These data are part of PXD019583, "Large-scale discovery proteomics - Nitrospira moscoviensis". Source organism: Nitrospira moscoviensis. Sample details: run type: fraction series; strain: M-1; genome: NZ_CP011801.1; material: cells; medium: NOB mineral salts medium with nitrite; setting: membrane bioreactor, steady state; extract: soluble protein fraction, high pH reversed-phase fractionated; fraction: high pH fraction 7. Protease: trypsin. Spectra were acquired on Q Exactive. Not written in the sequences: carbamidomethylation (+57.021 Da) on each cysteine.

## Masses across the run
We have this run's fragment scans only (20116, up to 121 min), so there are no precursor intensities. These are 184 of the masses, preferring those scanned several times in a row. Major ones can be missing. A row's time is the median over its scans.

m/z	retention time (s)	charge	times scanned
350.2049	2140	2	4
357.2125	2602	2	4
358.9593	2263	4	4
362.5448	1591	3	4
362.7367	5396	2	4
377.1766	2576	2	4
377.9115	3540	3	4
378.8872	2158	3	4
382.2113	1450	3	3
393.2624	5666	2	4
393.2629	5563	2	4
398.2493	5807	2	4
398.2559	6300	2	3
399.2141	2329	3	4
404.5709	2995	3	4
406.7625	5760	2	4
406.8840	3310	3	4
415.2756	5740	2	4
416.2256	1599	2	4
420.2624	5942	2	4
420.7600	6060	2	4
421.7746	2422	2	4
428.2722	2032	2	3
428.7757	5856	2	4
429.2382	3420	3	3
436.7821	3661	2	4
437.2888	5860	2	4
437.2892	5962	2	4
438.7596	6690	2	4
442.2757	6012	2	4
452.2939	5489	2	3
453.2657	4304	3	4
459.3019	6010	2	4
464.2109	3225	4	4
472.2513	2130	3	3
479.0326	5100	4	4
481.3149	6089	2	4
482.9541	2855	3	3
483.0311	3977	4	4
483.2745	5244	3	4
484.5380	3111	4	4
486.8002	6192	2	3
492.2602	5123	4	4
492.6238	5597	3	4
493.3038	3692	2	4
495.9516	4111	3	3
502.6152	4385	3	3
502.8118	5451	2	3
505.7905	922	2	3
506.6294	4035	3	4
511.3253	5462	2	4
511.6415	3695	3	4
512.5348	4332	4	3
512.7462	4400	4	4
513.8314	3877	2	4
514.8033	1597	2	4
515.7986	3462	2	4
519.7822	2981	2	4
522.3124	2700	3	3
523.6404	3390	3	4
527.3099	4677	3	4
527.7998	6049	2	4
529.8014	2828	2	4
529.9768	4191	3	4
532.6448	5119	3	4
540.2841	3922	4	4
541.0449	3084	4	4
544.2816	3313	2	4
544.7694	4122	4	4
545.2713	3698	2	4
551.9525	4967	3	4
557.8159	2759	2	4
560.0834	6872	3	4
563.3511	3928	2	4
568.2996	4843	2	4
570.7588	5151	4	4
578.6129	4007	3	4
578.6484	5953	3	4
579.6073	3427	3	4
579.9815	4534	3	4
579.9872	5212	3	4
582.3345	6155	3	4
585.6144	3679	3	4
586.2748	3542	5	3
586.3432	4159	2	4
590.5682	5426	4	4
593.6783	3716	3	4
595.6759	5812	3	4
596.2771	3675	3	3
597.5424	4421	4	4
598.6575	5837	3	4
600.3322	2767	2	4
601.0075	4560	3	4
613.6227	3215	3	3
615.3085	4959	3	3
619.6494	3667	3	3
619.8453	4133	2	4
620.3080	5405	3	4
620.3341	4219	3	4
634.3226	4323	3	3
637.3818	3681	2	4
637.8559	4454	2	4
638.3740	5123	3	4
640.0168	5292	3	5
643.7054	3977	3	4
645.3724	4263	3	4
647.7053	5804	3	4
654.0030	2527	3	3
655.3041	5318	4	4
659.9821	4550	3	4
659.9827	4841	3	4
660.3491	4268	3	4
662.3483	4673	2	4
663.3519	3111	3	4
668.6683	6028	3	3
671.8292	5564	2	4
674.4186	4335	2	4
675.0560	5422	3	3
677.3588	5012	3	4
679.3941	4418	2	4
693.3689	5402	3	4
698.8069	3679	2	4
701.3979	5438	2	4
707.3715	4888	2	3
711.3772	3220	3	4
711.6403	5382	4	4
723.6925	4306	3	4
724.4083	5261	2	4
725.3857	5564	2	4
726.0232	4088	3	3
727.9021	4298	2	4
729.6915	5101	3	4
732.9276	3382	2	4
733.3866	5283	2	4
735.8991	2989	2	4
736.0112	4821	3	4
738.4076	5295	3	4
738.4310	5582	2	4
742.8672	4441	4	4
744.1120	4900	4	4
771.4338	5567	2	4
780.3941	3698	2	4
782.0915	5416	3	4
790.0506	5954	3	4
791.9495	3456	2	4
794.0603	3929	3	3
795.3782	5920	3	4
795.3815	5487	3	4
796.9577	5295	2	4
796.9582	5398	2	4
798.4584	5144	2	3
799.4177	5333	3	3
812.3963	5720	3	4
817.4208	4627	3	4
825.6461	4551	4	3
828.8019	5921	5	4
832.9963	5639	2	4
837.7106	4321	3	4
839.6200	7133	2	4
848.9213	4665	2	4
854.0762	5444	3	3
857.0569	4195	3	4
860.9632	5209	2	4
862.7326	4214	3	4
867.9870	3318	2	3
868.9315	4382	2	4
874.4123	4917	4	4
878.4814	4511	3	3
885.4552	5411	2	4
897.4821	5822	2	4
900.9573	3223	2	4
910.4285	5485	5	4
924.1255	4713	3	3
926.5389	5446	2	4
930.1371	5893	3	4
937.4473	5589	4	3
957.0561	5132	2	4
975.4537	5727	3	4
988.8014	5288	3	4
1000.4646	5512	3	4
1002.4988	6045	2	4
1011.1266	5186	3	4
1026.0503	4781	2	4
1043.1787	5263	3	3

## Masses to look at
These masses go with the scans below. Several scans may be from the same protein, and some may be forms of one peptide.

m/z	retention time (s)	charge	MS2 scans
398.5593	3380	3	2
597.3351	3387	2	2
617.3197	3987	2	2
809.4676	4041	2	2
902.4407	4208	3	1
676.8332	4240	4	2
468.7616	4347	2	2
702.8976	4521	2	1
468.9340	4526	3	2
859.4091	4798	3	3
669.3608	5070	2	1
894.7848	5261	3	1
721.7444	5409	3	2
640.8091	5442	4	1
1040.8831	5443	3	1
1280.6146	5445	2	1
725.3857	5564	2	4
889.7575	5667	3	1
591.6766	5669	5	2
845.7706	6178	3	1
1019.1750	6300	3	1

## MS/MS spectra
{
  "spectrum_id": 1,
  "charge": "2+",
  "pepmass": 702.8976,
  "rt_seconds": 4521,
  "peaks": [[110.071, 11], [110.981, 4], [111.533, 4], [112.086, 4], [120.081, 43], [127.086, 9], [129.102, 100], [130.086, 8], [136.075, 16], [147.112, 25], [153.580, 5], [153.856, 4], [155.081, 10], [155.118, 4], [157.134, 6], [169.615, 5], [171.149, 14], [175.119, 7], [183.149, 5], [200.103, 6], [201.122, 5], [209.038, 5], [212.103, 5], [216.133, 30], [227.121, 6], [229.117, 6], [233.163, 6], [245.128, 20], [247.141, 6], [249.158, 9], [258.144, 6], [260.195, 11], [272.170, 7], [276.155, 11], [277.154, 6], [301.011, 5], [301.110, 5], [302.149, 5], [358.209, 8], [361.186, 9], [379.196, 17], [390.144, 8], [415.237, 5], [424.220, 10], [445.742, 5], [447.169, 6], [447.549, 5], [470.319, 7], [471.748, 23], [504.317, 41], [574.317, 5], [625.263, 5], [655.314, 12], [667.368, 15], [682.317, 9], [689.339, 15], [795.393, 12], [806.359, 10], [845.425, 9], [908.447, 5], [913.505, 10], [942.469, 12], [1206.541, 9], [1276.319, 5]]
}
Best match: SKYIFVYPFLK (99%)
Protein: Chlorite dismutase (cld2, A0A0K2GDB5)
Marked peaks:
* 120.081 = immonium F
* 129.102 = y1-H2O
* 130.086 = y1-NH3
* 136.075 = immonium Y
* 147.112 = y1
* 216.133 = b2
* 260.195 = y2
* 358.209 = internal PFL
* 361.186 = b3-H2O
* 379.196 = b3
* 424.220 = internal YIF
* 504.317 = y4
* 913.505 = y7

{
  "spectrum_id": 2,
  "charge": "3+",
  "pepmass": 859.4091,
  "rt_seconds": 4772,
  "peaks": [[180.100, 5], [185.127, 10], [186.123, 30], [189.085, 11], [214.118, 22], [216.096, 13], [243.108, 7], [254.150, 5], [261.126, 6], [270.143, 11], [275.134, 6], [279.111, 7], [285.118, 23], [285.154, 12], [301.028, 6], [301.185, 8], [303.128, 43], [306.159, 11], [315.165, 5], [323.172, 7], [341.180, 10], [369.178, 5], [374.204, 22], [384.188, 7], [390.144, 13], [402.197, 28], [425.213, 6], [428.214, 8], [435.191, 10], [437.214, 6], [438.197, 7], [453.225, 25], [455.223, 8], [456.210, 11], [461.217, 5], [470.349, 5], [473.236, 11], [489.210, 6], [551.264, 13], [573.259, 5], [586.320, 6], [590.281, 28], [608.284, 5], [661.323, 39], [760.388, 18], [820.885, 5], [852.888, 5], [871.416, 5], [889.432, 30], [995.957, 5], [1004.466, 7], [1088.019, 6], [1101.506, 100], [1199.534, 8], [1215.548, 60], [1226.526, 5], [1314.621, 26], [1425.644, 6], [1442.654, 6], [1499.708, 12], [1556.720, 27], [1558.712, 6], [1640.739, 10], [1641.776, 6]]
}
Best match: STNVALSSIM[Oxidation]GGQVNPDEVAHFMR (99%)
Protein: Pyruvate:ferredoxin oxidoreductase alpha subunit (forA, A0A0K2G835)
Marked peaks:
* 185.127 = internal AL
* 186.123 = internal NV-CO
* 189.085 = b2
* 214.118 = internal NV
* 216.096 = internal TN
* 243.108 = internal GGQ
* 261.126 = internal IM[Oxidation]
* 275.134 = a3
* 285.118 = b3-H2O
* 285.154 = internal NVA
* 303.128 = b3
* 306.159 = y2
* 315.165 = internal TNV
* 374.204 = a4
* 384.188 = b4-H2O
* 390.144 = internal M[Oxidation]GGQ
* 402.197 = b4
* 435.191 = internal SSIM[Oxidation]
* 437.214 = internal EVAH
* 453.225 = y3
* 455.223 = b5-H2O
* 456.210 = b5-NH3
* 473.236 = b5
* 551.264 = y9++
* 573.259 = y4-NH3
* 586.320 = b6
* 590.281 = y4
* 608.284 = y10++
* 661.323 = y5
* 760.388 = b8
* 871.416 = y7-H2O
* 889.432 = y7
* 995.957 = y18++
* 1004.466 = y8
* 1088.019 = y20++
* 1101.506 = y9
* 1215.548 = y10
* 1314.621 = y11
* 1425.644 = y12-NH3
* 1499.708 = y13
* 1556.720 = y14

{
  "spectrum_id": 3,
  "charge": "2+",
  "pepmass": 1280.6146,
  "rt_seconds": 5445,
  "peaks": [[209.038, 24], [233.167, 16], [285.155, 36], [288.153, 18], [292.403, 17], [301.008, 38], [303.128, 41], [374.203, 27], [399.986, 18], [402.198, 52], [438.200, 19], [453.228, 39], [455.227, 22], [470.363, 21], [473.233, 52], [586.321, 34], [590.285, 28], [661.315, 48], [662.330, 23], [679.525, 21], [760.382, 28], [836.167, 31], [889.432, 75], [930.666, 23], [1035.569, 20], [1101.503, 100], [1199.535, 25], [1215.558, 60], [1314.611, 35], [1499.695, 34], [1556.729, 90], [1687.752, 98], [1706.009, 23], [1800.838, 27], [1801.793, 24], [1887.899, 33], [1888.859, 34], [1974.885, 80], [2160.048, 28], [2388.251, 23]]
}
Compared with scan 2, this peptide measures about 15.99 Da lighter. Shared peaks include that scan's y4, y5, y7, y9, y10, y11, y13 and y14.
Best match: STNVALSSIMGGQVNPDEVAHFMR (99%)
Protein: Pyruvate:ferredoxin oxidoreductase alpha subunit (forA, A0A0K2G835)
Marked peaks:
* 285.155 = internal NVA
* 288.153 = internal LSS
* 303.128 = b3
* 374.203 = a4
* 402.198 = b4
* 453.228 = y3
* 455.227 = b5-H2O
* 473.233 = b5
* 586.321 = b6
* 590.285 = y4
* 661.315 = y5
* 760.382 = b8
* 889.432 = y7
* 1101.503 = y9
* 1215.558 = y10
* 1314.611 = y11
* 1499.695 = y13
* 1556.729 = y14
* 1687.752 = y15
* 1800.838 = b18
* 1887.899 = y17
* 1974.885 = y18

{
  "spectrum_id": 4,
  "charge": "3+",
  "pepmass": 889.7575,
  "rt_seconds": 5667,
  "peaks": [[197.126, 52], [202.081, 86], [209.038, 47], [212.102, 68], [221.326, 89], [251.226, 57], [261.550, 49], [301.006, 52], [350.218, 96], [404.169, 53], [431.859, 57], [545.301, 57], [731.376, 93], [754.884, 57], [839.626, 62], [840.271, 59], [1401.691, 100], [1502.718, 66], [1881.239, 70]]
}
Best match: SNFM[Oxidation]AYNIHAVWQQEVWAAVER at M+2 (60%) / other (40%)
Protein: Pyruvate:ferredoxin oxidoreductase alpha subunit (forA, A0A0K2G835), if the peptide is right
Marked peaks:
* 202.081 = b2
* 545.301 = y5
* 731.376 = y6
* 1401.691 = y11

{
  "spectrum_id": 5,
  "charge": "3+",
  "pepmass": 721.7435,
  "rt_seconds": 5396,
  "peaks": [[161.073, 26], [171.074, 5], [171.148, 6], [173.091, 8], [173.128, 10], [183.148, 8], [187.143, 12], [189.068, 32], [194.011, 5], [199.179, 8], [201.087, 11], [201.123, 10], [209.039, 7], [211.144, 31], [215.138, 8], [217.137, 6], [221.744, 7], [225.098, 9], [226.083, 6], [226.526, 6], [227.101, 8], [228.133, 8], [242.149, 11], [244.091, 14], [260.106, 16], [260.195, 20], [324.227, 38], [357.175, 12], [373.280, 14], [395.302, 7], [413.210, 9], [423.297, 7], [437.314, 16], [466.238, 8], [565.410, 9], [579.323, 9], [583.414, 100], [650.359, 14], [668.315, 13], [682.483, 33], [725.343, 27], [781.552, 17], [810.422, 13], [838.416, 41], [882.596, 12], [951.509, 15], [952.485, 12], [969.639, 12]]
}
Best match: GMAASHLGILQDSTVVPLLLK (99%)
Protein: HEAT repeat domain-containing protein (NITMOv2_0472, A0A0K2G7I7)
Marked peaks:
* 161.073 = a2
* 173.128 = internal TV-CO
* 183.148 = internal PL-CO
* 187.143 = y3++
* 189.068 = b2
* 201.123 = internal TV
* 211.144 = internal PL
* 225.098 = internal SH
* 242.149 = internal LQ
* 244.091 = internal QD
* 260.106 = b3
* 260.195 = y2
* 324.227 = internal PLL
* 357.175 = internal LQD
* 373.280 = y3
* 423.297 = internal VPLL
* 437.314 = internal PLLL
* 583.414 = y5
* 668.315 = b7
* 682.483 = y6
* 725.343 = b8
* 781.552 = y7
* 810.422 = a9
* 838.416 = b9
* 882.596 = y8
* 951.509 = b10
* 969.639 = y9

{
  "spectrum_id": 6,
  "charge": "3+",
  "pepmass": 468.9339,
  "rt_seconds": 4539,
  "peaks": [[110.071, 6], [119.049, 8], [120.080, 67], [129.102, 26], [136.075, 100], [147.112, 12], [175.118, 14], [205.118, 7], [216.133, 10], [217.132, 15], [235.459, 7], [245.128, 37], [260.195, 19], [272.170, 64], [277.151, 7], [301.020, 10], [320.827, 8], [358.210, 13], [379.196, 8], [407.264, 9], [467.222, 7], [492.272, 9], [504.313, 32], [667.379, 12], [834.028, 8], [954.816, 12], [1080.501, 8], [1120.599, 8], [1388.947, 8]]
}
Same neutral mass as scan 1, at another charge and at about the same time. Shared peaks include scan 1's b2, b3, y1, y2 and y4.
Best match: SKYIFVYPFLK (99%)
Protein: Chlorite dismutase (cld2, A0A0K2GDB5)
Marked peaks:
* 120.080 = immonium F
* 129.102 = y1-H2O
* 136.075 = immonium Y
* 147.112 = y1
* 216.133 = b2
* 217.132 = internal PF-CO
* 245.128 = internal PF
* 260.195 = y2
* 277.151 = internal YI
* 358.210 = internal PFL
* 379.196 = b3
* 407.264 = y3
* 492.272 = b4
* 504.313 = y4
* 667.379 = y5

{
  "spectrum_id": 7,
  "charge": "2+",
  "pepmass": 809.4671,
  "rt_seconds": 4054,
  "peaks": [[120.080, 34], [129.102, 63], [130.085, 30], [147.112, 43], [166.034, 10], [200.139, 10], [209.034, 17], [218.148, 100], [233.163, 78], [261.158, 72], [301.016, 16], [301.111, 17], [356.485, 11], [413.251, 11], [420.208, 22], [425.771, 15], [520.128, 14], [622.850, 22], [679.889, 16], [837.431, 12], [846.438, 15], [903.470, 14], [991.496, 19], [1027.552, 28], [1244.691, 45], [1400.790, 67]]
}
Best match: FLLPYRPVVISDAK (90%)
Protein: Beta-N-acetylglucosaminidase (nagZ, A0A0K2G6R4)
Marked peaks:
* 120.080 = immonium F
* 129.102 = y1-H2O
* 130.085 = y1-NH3
* 147.112 = y1
* 200.139 = y2-H2O
* 218.148 = y2
* 233.163 = a2
* 261.158 = b2
* 420.208 = y4
* 622.850 = y11++
* 1244.691 = y11
* 1400.790 = b12

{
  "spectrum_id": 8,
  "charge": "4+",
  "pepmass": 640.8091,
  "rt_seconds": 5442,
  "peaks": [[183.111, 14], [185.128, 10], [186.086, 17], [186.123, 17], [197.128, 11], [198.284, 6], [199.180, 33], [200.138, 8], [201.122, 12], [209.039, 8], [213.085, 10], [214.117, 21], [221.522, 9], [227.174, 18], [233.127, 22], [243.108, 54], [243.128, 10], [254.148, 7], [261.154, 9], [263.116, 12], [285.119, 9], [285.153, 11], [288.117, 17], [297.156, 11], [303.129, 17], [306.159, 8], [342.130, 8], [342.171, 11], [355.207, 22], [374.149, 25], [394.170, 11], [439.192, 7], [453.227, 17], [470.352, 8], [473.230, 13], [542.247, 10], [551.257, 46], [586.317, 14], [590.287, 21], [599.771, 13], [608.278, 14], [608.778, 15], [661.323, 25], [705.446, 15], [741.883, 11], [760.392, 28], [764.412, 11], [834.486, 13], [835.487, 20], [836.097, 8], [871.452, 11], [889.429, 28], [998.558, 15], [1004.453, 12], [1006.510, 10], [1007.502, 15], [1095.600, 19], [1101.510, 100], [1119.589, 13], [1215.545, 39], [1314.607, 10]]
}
Same neutral mass as scan 3, at another charge and at about the same time. Recurring here: scan 3's b8, y3, y4, y5, y7, y9, y10 and y11.
Best match: STNVALSSIMGGQVNPDEVAHFMR (99%)
Protein: Pyruvate:ferredoxin oxidoreductase alpha subunit (forA, A0A0K2G835)
Marked peaks:
* 183.111 = internal LS-H2O
* 185.128 = internal AL
* 186.086 = internal GQ
* 186.123 = internal NV-CO
* 201.122 = internal LS
* 213.085 = internal PD
* 214.117 = internal NV
* 243.108 = internal GGQ
* 285.119 = b3-H2O
* 285.153 = internal NVA
* 303.129 = b3
* 306.159 = y2
* 342.130 = internal PDE
* 374.149 = internal MGGQ
* 453.227 = y3
* 473.230 = b5
* 542.247 = y9-H2O++
* 551.257 = y9++
* 586.317 = b6
* 590.287 = y4
* 599.771 = y10-NH3++
* 608.278 = y10++
* 608.778 = y10++ isotope
* 661.323 = y5
* 760.392 = b8
* 889.429 = y7
* 1004.453 = y8
* 1101.510 = y9
* 1215.545 = y10
* 1314.607 = y11

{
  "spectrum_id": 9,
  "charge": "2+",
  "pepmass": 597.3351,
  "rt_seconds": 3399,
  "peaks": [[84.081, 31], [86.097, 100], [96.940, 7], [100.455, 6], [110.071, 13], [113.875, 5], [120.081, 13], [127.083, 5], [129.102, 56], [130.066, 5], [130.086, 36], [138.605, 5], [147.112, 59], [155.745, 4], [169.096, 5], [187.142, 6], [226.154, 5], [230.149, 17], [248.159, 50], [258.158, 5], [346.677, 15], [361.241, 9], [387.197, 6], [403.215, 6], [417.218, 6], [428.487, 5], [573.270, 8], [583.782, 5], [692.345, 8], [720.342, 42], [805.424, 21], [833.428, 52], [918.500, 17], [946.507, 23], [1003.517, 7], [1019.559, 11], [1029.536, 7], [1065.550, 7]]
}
Best match: TREWFLLTK (99%)
Protein: Chlorite dismutase (cld2, A0A0K2GDB5)
Marked peaks:
* 84.081 = immonium K-NH3
* 86.097 = immonium L/I
* 120.081 = immonium F
* 129.102 = y1-H2O
* 130.086 = y1-NH3
* 147.112 = y1
* 230.149 = y2-H2O
* 248.159 = y2
* 258.158 = b2
* 361.241 = y3
* 387.197 = b3
* 417.218 = b6++
* 573.270 = b4
* 692.345 = a5
* 720.342 = b5
* 833.428 = b6
* 918.500 = y7-H2O
* 946.507 = b7
* 1029.536 = b8-H2O

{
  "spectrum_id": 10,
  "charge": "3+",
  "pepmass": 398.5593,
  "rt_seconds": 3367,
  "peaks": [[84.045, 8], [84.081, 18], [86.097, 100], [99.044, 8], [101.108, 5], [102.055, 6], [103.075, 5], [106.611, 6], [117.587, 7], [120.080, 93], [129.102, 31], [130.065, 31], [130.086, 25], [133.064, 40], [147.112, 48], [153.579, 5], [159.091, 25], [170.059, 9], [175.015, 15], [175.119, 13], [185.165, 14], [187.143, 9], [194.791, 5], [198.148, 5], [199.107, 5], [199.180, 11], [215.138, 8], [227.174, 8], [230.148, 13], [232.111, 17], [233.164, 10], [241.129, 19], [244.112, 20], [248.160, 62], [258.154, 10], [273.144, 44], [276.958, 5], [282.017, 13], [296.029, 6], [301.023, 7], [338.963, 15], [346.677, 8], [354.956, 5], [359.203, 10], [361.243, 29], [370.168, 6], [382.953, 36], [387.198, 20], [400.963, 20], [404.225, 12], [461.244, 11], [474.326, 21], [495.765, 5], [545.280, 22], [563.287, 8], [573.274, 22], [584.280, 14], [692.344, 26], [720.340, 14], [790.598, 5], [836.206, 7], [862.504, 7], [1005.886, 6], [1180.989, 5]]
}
The same neutral mass as scan 9, at another charge. Shared peaks include that scan's b2, b3, b4, b5, y1, y2 and y3.
Best match: TREWFLLTK (99%)
Protein: Chlorite dismutase (cld2, A0A0K2GDB5)
Marked peaks:
* 84.045 = immonium E-H2O
* 84.081 = immonium K-NH3
* 86.097 = immonium L/I
* 101.108 = immonium K
* 102.055 = immonium E
* 120.080 = immonium F
* 129.102 = y1-H2O
* 130.086 = y1-NH3
* 147.112 = y1
* 159.091 = immonium W
* 187.143 = internal LT-CO
* 199.180 = internal LL-CO
* 215.138 = internal LT
* 227.174 = internal LL
* 230.148 = y2-H2O
* 241.129 = b2-NH3
* 248.160 = y2
* 258.154 = b2
* 359.203 = a3
* 361.243 = y3
* 370.168 = b3-NH3
* 387.198 = b3
* 474.326 = y4
* 545.280 = a4
* 573.274 = b4
* 692.344 = a5
* 720.340 = b5

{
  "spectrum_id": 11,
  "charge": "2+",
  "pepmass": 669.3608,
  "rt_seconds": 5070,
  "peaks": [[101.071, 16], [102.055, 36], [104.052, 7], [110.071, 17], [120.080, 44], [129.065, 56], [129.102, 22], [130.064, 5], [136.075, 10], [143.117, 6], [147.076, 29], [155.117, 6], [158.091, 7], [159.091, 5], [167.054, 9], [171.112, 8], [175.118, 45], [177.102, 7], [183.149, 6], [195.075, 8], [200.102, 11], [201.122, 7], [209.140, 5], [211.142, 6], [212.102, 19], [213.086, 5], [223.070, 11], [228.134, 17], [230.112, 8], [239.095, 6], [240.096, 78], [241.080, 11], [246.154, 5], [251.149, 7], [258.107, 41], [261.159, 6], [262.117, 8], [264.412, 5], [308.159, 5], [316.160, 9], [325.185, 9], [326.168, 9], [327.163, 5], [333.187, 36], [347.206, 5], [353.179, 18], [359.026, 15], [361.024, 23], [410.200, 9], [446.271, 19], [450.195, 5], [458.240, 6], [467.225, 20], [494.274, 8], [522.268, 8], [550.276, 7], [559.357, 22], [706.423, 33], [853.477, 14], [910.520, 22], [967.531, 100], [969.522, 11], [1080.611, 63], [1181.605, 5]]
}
Best match: EQLGGFFLISAR (99%)
Protein: YCII-related domain-containing protein (NITMOv2_0940, A0A0K2G928)
Marked peaks:
* 101.071 = immonium Q
* 102.055 = a1
* 120.080 = immonium F
* 143.117 = internal LG-CO
* 158.091 = y1-NH3
* 171.112 = internal LG
* 175.118 = y1
* 201.122 = internal IS
* 228.134 = internal LGG
* 230.112 = a2
* 240.096 = b2-H2O
* 241.080 = b2-NH3
* 246.154 = y2
* 258.107 = b2
* 261.159 = internal FL
* 262.117 = internal GGF
* 316.160 = y3-NH3
* 333.187 = y3
* 353.179 = b3-H2O
* 410.200 = b4-H2O
* 446.271 = y4
* 467.225 = b5-H2O
* 559.357 = y5
* 706.423 = y6
* 853.477 = y7
* 910.520 = y8
* 967.531 = y9
* 1080.611 = y10

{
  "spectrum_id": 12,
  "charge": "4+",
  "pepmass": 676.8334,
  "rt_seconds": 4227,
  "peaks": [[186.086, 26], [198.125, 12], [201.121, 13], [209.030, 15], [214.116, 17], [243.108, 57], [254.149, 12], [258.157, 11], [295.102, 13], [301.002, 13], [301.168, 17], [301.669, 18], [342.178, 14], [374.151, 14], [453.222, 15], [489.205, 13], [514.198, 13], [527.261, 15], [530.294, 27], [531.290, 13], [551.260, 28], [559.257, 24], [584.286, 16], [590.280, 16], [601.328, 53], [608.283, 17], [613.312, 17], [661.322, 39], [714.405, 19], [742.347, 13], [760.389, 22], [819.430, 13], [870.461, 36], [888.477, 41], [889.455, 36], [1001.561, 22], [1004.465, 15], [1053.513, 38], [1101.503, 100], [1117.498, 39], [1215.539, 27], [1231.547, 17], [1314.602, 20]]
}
Compared with scan 2, the neutral mass is about 128.10 Da heavier. Shared peaks include that scan's y4, y5, y8, y9, y9++, y10, y10++ and y11. Shifted by that mass: that scan's b4 to 530.294 (b5 here), b5 to 601.328 (b6 here), b6 to 714.405 (b7 here), b8 to 888.477 (b9 here).
Best match: KSTNVALSSIM[Oxidation]GGQVNPDEVAHFMR (99%)
Protein: Pyruvate:ferredoxin oxidoreductase alpha subunit (forA, A0A0K2G835)
Marked peaks:
* 186.086 = internal GQ
* 198.125 = b2-H2O
* 201.121 = internal LS
* 214.116 = internal NV
* 243.108 = internal GGQ
* 301.168 = b6++
* 342.178 = internal QVN
* 453.222 = y3
* 530.294 = b5
* 551.260 = y9++
* 590.280 = y4
* 601.328 = b6
* 608.283 = y10++
* 661.322 = y5
* 714.405 = b7
* 760.389 = y6
* 870.461 = b9-H2O
* 888.477 = b9
* 1001.561 = b10
* 1004.465 = y8
* 1101.503 = y9
* 1215.539 = y10
* 1314.602 = y11

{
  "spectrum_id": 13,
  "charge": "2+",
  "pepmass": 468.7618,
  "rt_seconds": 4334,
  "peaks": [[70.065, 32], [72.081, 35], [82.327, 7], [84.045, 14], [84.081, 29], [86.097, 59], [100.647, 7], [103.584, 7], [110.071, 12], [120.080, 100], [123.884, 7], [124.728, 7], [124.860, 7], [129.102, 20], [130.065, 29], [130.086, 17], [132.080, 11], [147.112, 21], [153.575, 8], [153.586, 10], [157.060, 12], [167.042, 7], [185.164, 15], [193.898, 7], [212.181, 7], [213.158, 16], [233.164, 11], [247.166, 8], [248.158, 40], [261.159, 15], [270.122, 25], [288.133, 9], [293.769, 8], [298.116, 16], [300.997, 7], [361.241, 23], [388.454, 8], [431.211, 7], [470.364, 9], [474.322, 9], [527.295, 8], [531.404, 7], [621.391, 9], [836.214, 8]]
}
Relative to scan 9, this peptide measures about 257.15 Da lighter. Shared peaks include that scan's y1, y2 and y3.
Best match: EWFLLTK (99%)
Protein: Chlorite dismutase (cld2, A0A0K2GDB5)
Marked peaks:
* 84.045 = immonium E-H2O
* 84.081 = immonium K-NH3
* 86.097 = immonium L/I
* 120.080 = immonium F
* 129.102 = y1-H2O
* 130.086 = y1-NH3
* 147.112 = y1
* 233.164 = internal FL-CO
* 248.158 = y2
* 261.159 = internal FL
* 288.133 = a2
* 298.116 = b2-H2O
* 361.241 = y3
* 474.322 = y4
* 621.391 = y5

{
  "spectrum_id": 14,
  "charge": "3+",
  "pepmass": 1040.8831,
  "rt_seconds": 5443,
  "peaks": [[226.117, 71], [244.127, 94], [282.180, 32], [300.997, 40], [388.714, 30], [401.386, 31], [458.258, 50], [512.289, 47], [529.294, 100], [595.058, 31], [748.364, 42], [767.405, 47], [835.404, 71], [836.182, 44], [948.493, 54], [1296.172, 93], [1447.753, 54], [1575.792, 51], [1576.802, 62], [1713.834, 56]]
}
Best match: TLDKAPAIAAQVDLHGAASLLDLGGGPGTYAR at M+1 (60%) / other (40%)
Protein: O-methyltransferase, family 2:Generic methyltransferase (NITMOv2_1322, A0A0K2G9Y2), if the peptide is right
Marked peaks:
* 244.127 = internal DK
* 282.180 = internal PAI
* 458.258 = b4
* 529.294 = b5
* 835.404 = y9
* 948.493 = y10
* 1296.172 = y27++
* 1447.753 = y15
* 1575.792 = y17
* 1576.802 = y17 isotope

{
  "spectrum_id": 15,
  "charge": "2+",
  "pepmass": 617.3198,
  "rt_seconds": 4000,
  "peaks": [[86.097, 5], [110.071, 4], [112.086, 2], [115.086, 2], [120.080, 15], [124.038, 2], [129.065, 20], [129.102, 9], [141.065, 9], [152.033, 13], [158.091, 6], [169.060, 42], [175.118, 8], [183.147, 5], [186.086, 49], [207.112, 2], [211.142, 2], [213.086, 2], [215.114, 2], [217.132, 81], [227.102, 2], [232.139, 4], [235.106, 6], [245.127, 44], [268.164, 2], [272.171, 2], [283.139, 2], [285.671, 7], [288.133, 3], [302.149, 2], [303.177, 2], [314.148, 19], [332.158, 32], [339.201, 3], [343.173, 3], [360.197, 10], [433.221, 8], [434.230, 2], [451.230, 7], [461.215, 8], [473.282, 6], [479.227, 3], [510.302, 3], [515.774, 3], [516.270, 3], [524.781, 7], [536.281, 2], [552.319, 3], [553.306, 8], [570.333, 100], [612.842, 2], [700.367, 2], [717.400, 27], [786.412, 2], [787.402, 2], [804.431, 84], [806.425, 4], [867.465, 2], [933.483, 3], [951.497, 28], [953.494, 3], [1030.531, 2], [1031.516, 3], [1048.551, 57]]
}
Best match: GQPFSFPLGAGR (99%)
Protein: Peptidyl-prolyl cis-trans isomerase (fbp, A0A0K2G7T4)
Marked peaks:
* 86.097 = immonium L/I
* 112.086 = immonium R-NH3
* 120.080 = immonium F
* 129.065 = internal GA
* 158.091 = a2
* 169.060 = b2-NH3
* 175.118 = y1
* 183.147 = internal PL-CO
* 186.086 = b2
* 207.112 = internal FS-CO
* 211.142 = internal PL
* 215.114 = y2-NH3
* 217.132 = internal PF-CO
* 232.139 = y2
* 235.106 = internal FS
* 245.127 = internal PF
* 268.164 = internal PLG
* 283.139 = b3
* 285.671 = y6++
* 303.177 = y3
* 314.148 = internal PFS-H2O
* 332.158 = internal PFS
* 339.201 = internal PLGA
* 343.173 = y4-NH3
* 360.197 = y4
* 473.282 = y5
* 479.227 = internal PFSF
* 515.774 = y10-H2O++
* 516.270 = y10-NH3++
* 524.781 = y10++
* 553.306 = y6-NH3
* 570.333 = y6
* 700.367 = y7-NH3
* 717.400 = y7
* 787.402 = y8-NH3
* 804.431 = y8
* 933.483 = y9-H2O
* 951.497 = y9
* 1031.516 = y10-NH3
* 1048.551 = y10

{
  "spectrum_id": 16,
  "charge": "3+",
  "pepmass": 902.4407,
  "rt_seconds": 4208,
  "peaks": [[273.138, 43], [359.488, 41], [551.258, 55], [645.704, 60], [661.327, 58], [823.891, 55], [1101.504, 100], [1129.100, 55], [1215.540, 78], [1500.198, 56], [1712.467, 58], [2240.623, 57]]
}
Best match: KSTNVALSSIM[Oxidation]GGQVNPDEVAHFMR at M+1 (60%) / other (40%)
Protein: Pyruvate:ferredoxin oxidoreductase alpha subunit (forA, A0A0K2G835), if the peptide is right
Marked peaks:
* 551.258 = y9++
* 661.327 = y5
* 1101.504 = y9
* 1215.540 = y10

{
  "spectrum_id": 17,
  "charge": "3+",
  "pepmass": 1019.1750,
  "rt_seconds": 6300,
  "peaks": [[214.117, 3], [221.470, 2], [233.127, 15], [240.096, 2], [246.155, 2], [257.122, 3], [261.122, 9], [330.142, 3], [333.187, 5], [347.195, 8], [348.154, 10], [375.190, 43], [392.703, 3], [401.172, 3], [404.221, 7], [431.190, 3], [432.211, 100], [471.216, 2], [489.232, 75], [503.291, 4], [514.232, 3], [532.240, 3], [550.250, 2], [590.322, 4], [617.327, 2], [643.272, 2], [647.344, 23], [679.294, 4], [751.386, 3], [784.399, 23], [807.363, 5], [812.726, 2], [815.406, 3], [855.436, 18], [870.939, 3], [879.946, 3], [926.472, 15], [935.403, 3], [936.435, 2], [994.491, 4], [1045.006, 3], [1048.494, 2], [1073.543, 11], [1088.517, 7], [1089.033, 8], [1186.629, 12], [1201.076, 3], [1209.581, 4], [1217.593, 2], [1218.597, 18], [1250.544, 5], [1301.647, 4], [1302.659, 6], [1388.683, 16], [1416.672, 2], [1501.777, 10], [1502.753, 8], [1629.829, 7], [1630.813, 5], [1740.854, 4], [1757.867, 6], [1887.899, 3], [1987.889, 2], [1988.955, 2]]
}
Best match: YDGVVLTDDLEM[Oxidation]LAIIDHYGIEDATVR at M+3 (30%) / FPADSPTVPSLLREAAPEM[Oxidation]TIDDALARR (5%) / other (65%)
Protein: Beta-N-acetylglucosaminidase (nagZ, A0A0K2G6R4), if the peptide is right
Marked peaks for the leading candidate:
* 647.344 = b6
* 751.386 = y13++
* 1388.683 = y12
* 1501.777 = y13

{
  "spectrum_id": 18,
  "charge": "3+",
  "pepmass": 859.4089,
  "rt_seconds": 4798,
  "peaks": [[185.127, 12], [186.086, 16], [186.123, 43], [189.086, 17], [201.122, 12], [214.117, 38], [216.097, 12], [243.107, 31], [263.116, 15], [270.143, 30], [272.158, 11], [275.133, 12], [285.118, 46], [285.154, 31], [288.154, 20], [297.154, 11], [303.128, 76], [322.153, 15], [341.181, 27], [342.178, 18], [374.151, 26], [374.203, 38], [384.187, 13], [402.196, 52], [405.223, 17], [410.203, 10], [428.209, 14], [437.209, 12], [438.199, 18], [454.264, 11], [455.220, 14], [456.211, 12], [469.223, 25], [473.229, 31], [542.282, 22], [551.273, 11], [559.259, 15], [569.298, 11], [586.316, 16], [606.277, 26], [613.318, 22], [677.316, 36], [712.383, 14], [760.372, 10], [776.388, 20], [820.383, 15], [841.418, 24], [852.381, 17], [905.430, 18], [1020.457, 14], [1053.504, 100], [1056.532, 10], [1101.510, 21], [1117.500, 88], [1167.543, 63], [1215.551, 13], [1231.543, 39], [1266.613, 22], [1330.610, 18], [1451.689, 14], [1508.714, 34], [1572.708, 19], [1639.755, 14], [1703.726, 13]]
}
The same precursor as scan 2 and at about the same time. A modification may sit on another residue here, which would move the fragments between the two sites. Shared peaks include that scan's b2, b3, b4, b5, b6 and b8.
Best match: STNVALSSIMGGQVNPDEVAHFM[Oxidation]R (99%)
Protein: Pyruvate:ferredoxin oxidoreductase alpha subunit (forA, A0A0K2G835)
Marked peaks:
* 185.127 = internal AL
* 186.086 = internal GQ
* 186.123 = internal NV-CO
* 189.086 = b2
* 201.122 = internal LS
* 214.117 = internal NV
* 216.097 = internal TN
* 243.107 = internal GGQ
* 270.143 = internal LSS-H2O
* 272.158 = internal ALS
* 275.133 = a3
* 285.118 = b3-H2O
* 285.154 = internal NVA
* 288.154 = internal LSS
* 303.128 = b3
* 322.153 = y2
* 342.178 = internal QVN
* 374.203 = a4
* 384.187 = b4-H2O
* 402.196 = b4
* 405.223 = y3-CH4SO
* 437.209 = internal EVAH
* 455.220 = b5-H2O
* 456.211 = b5-NH3
* 469.223 = y3
* 473.229 = b5
* 542.282 = y4-CH4SO
* 559.259 = y9++
* 586.316 = b6
* 606.277 = y4
* 613.318 = y5-CH4SO
* 677.316 = y5
* 712.383 = y6-CH4SO
* 760.372 = b8
* 776.388 = y6
* 820.383 = y15-CH4SO++
* 852.381 = y15++
* 905.430 = y7
* 1020.457 = y8
* 1053.504 = y9-CH4SO
* 1101.510 = b12-NH3
* 1117.500 = y9
* 1167.543 = y10-CH4SO
* 1231.543 = y10
* 1266.613 = y11-CH4SO
* 1330.610 = y11
* 1451.689 = y13-CH4SO
* 1508.714 = y14-CH4SO
* 1572.708 = y14
* 1639.755 = y15-CH4SO

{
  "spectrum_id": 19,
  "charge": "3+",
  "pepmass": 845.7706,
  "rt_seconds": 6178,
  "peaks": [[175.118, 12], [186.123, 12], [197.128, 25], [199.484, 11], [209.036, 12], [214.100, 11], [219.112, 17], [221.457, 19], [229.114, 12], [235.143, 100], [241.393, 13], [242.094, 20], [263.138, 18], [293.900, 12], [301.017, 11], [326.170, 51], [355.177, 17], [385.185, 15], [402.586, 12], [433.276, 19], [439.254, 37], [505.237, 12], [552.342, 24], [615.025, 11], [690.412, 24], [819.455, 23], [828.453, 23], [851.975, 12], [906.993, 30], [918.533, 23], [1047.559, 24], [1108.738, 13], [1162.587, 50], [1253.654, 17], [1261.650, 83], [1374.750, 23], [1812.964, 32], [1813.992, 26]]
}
Best match: VYGGQSMPVELIVDEVESGLTGKK (90%)
Protein: Pyruvate:ferredoxin oxidoreductase alpha subunit (forA, A0A0K2G835)
Marked peaks:
* 186.123 = internal GK
* 197.128 = internal PV
* 235.143 = a2
* 263.138 = b2
* 326.170 = internal PVE
* 433.276 = y4
* 439.254 = internal PVEL
* 505.237 = b5
* 690.412 = y7
* 819.455 = y8
* 906.993 = y17++
* 918.533 = y9
* 1047.559 = y10
* 1162.587 = y11
* 1261.650 = y12
* 1374.750 = y13
* 1812.964 = y17

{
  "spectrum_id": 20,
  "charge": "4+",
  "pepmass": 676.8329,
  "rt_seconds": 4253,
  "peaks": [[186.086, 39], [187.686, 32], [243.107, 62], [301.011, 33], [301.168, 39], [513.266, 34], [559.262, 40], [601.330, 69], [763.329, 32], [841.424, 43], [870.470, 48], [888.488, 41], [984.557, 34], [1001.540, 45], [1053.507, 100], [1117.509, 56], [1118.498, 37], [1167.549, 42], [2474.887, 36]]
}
Same precursor as scan 12 and at about the same time. A modification may sit on another residue here, which would move the fragments between the two sites. The peaks in common include that scan's b6, b6++ and b9.
Best match: KSTNVALSSIMGGQVNPDEVAHFM[Oxidation]R (60%) / other (40%)
Protein: Pyruvate:ferredoxin oxidoreductase alpha subunit (forA, A0A0K2G835), if the peptide is right
Marked peaks:
* 243.107 = internal GGQ
* 301.168 = b6++
* 513.266 = b5-NH3
* 559.262 = y9++
* 601.330 = b6
* 870.470 = b9-H2O
* 888.488 = b9
* 1053.507 = y9-CH4SO
* 1117.509 = y9
* 1167.549 = y10-CH4SO

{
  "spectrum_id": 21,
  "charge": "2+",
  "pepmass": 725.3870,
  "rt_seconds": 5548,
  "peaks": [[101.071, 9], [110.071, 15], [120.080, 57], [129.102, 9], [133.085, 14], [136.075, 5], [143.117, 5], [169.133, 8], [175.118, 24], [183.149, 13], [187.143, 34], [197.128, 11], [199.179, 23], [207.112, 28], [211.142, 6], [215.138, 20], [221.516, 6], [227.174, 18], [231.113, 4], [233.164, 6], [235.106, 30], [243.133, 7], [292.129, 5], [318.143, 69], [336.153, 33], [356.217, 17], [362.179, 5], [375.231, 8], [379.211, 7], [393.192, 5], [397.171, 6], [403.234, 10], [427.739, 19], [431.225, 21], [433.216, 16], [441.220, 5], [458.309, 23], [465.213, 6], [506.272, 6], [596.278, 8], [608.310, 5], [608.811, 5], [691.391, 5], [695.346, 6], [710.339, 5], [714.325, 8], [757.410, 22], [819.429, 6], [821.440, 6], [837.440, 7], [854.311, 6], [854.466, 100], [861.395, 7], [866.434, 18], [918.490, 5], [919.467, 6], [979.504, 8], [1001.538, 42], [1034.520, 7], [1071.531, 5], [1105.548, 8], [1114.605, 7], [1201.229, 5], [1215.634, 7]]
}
Best match: SFTIFPPSDLLGR (99%)
Protein: Beta-N-acetylglucosaminidase (nagZ, A0A0K2G6R4)
Marked peaks:
* 120.080 = immonium F
* 175.118 = y1
* 187.143 = internal TI-CO
* 197.128 = internal TI-H2O
* 199.179 = internal LL-CO
* 207.112 = a2
* 215.138 = internal TI
* 227.174 = internal LL
* 235.106 = b2
* 318.143 = b3-H2O
* 336.153 = b3
* 379.211 = y7++
* 397.171 = internal PPSD
* 427.739 = y8++
* 431.225 = b4-H2O
* 458.309 = y4
* 757.410 = y7
* 837.440 = y8-NH3
* 854.466 = y8
* 1001.538 = y9
* 1105.548 = b10
* 1114.605 = y10

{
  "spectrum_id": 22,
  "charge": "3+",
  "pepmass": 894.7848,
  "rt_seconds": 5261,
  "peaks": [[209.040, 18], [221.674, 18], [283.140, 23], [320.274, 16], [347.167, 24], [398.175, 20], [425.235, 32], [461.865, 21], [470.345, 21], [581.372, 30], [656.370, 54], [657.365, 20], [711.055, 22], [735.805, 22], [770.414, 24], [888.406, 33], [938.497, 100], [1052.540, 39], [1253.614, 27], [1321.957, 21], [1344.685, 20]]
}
Best match: AVGVNMNM[Oxidation]APVLDVNSNPANPVIGDR at M+2 (30%) / AVGVNM[Oxidation]NMAPVLDVNSNPANPVIGDR at M+2 (25%) / other (45%)
Protein: Beta-N-acetylglucosaminidase (nagZ, A0A0K2G6R4), if the peptide is right
Marked peaks for the leading candidate:
* 283.140 = internal NPA
* 347.167 = y3
* 425.235 = internal PVLD
* 656.370 = y6
* 770.414 = y7
* 938.497 = y9
* 1052.540 = y10
* 1253.614 = y12

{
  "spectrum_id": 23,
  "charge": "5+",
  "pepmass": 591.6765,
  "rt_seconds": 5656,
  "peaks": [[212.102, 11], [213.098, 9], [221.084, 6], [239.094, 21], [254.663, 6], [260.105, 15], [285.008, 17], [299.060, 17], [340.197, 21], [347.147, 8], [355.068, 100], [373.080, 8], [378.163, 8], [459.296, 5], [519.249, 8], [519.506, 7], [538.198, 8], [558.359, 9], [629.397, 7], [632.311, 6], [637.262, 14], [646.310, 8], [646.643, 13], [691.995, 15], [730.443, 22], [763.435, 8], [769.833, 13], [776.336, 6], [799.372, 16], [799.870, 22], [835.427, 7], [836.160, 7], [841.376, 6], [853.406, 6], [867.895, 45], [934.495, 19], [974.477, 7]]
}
Best match: no confident match

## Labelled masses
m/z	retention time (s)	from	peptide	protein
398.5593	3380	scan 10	TREWFLLTK	cld2
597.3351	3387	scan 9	TREWFLLTK	cld2
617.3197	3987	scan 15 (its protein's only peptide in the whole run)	GQPFSFPLGAGR	fbp (rests on one peptide)
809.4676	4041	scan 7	FLLPYRPVVISDAK	nagZ
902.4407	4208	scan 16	KSTNVALSSIM[Oxidation]GGQVNPDEVAHFMR at M+1 (uncertain)	forA, if the peptide is right
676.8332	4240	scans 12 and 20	KSTNVALSSIM[Oxidation]GGQVNPDEVAHFMR	forA
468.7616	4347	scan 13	EWFLLTK	cld2
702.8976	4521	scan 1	SKYIFVYPFLK	cld2
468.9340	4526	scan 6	SKYIFVYPFLK	cld2
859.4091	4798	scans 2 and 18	STNVALSSIMGGQVNPDEVAHFM[Oxidation]R	forA
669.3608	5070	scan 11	EQLGGFFLISAR	YCII-related domain-containing protein (A0A0K2G928)
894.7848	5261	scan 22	AVGVNMNM[Oxidation]APVLDVNSNPANPVIGDR at M+2 (only a guess)	nagZ, if the peptide is right
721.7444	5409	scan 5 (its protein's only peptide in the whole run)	GMAASHLGILQDSTVVPLLLK	HEAT repeat domain-containing protein (A0A0K2G7I7) (rests on one peptide)
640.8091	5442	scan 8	STNVALSSIMGGQVNPDEVAHFMR	forA
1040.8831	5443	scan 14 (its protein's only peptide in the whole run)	TLDKAPAIAAQVDLHGAASLLDLGGGPGTYAR at M+1 (uncertain)	O-methyltransferase, family 2:Generic methyltransferase (A0A0K2G9Y2), if the peptide is right (rests on one peptide)
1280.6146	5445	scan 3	STNVALSSIMGGQVNPDEVAHFMR	forA
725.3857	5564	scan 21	SFTIFPPSDLLGR	nagZ
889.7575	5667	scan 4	SNFM[Oxidation]AYNIHAVWQQEVWAAVER at M+2 (uncertain)	forA, if the peptide is right
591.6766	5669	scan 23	not assigned	-
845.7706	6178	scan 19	VYGGQSMPVELIVDEVESGLTGKK	forA
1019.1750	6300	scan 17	YDGVVLTDDLEM[Oxidation]LAIIDHYGIEDATVR at M+3 (only a guess)	nagZ, if the peptide is right

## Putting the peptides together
- Scans 1, 6, 9, 10 and 13: 3 peptides of Chlorite dismutase (cld2, A0A0K2GDB5). These scans cover residues 135-154 of its 240 residues.
- Scans 2, 3, 8, 12, 18 and 19: 3 peptides of Pyruvate:ferredoxin oxidoreductase alpha subunit (forA, A0A0K2G835). These scans cover residues 395-442 of its 444 residues. Scans 4, 16 and 20 may belong here too.
- Scans 7 and 21: 2 peptides of Beta-N-acetylglucosaminidase (nagZ, A0A0K2G6R4). These scans cover residues 83-95 and 327-340 of its 367 residues. Scans 17 and 22 may belong here too.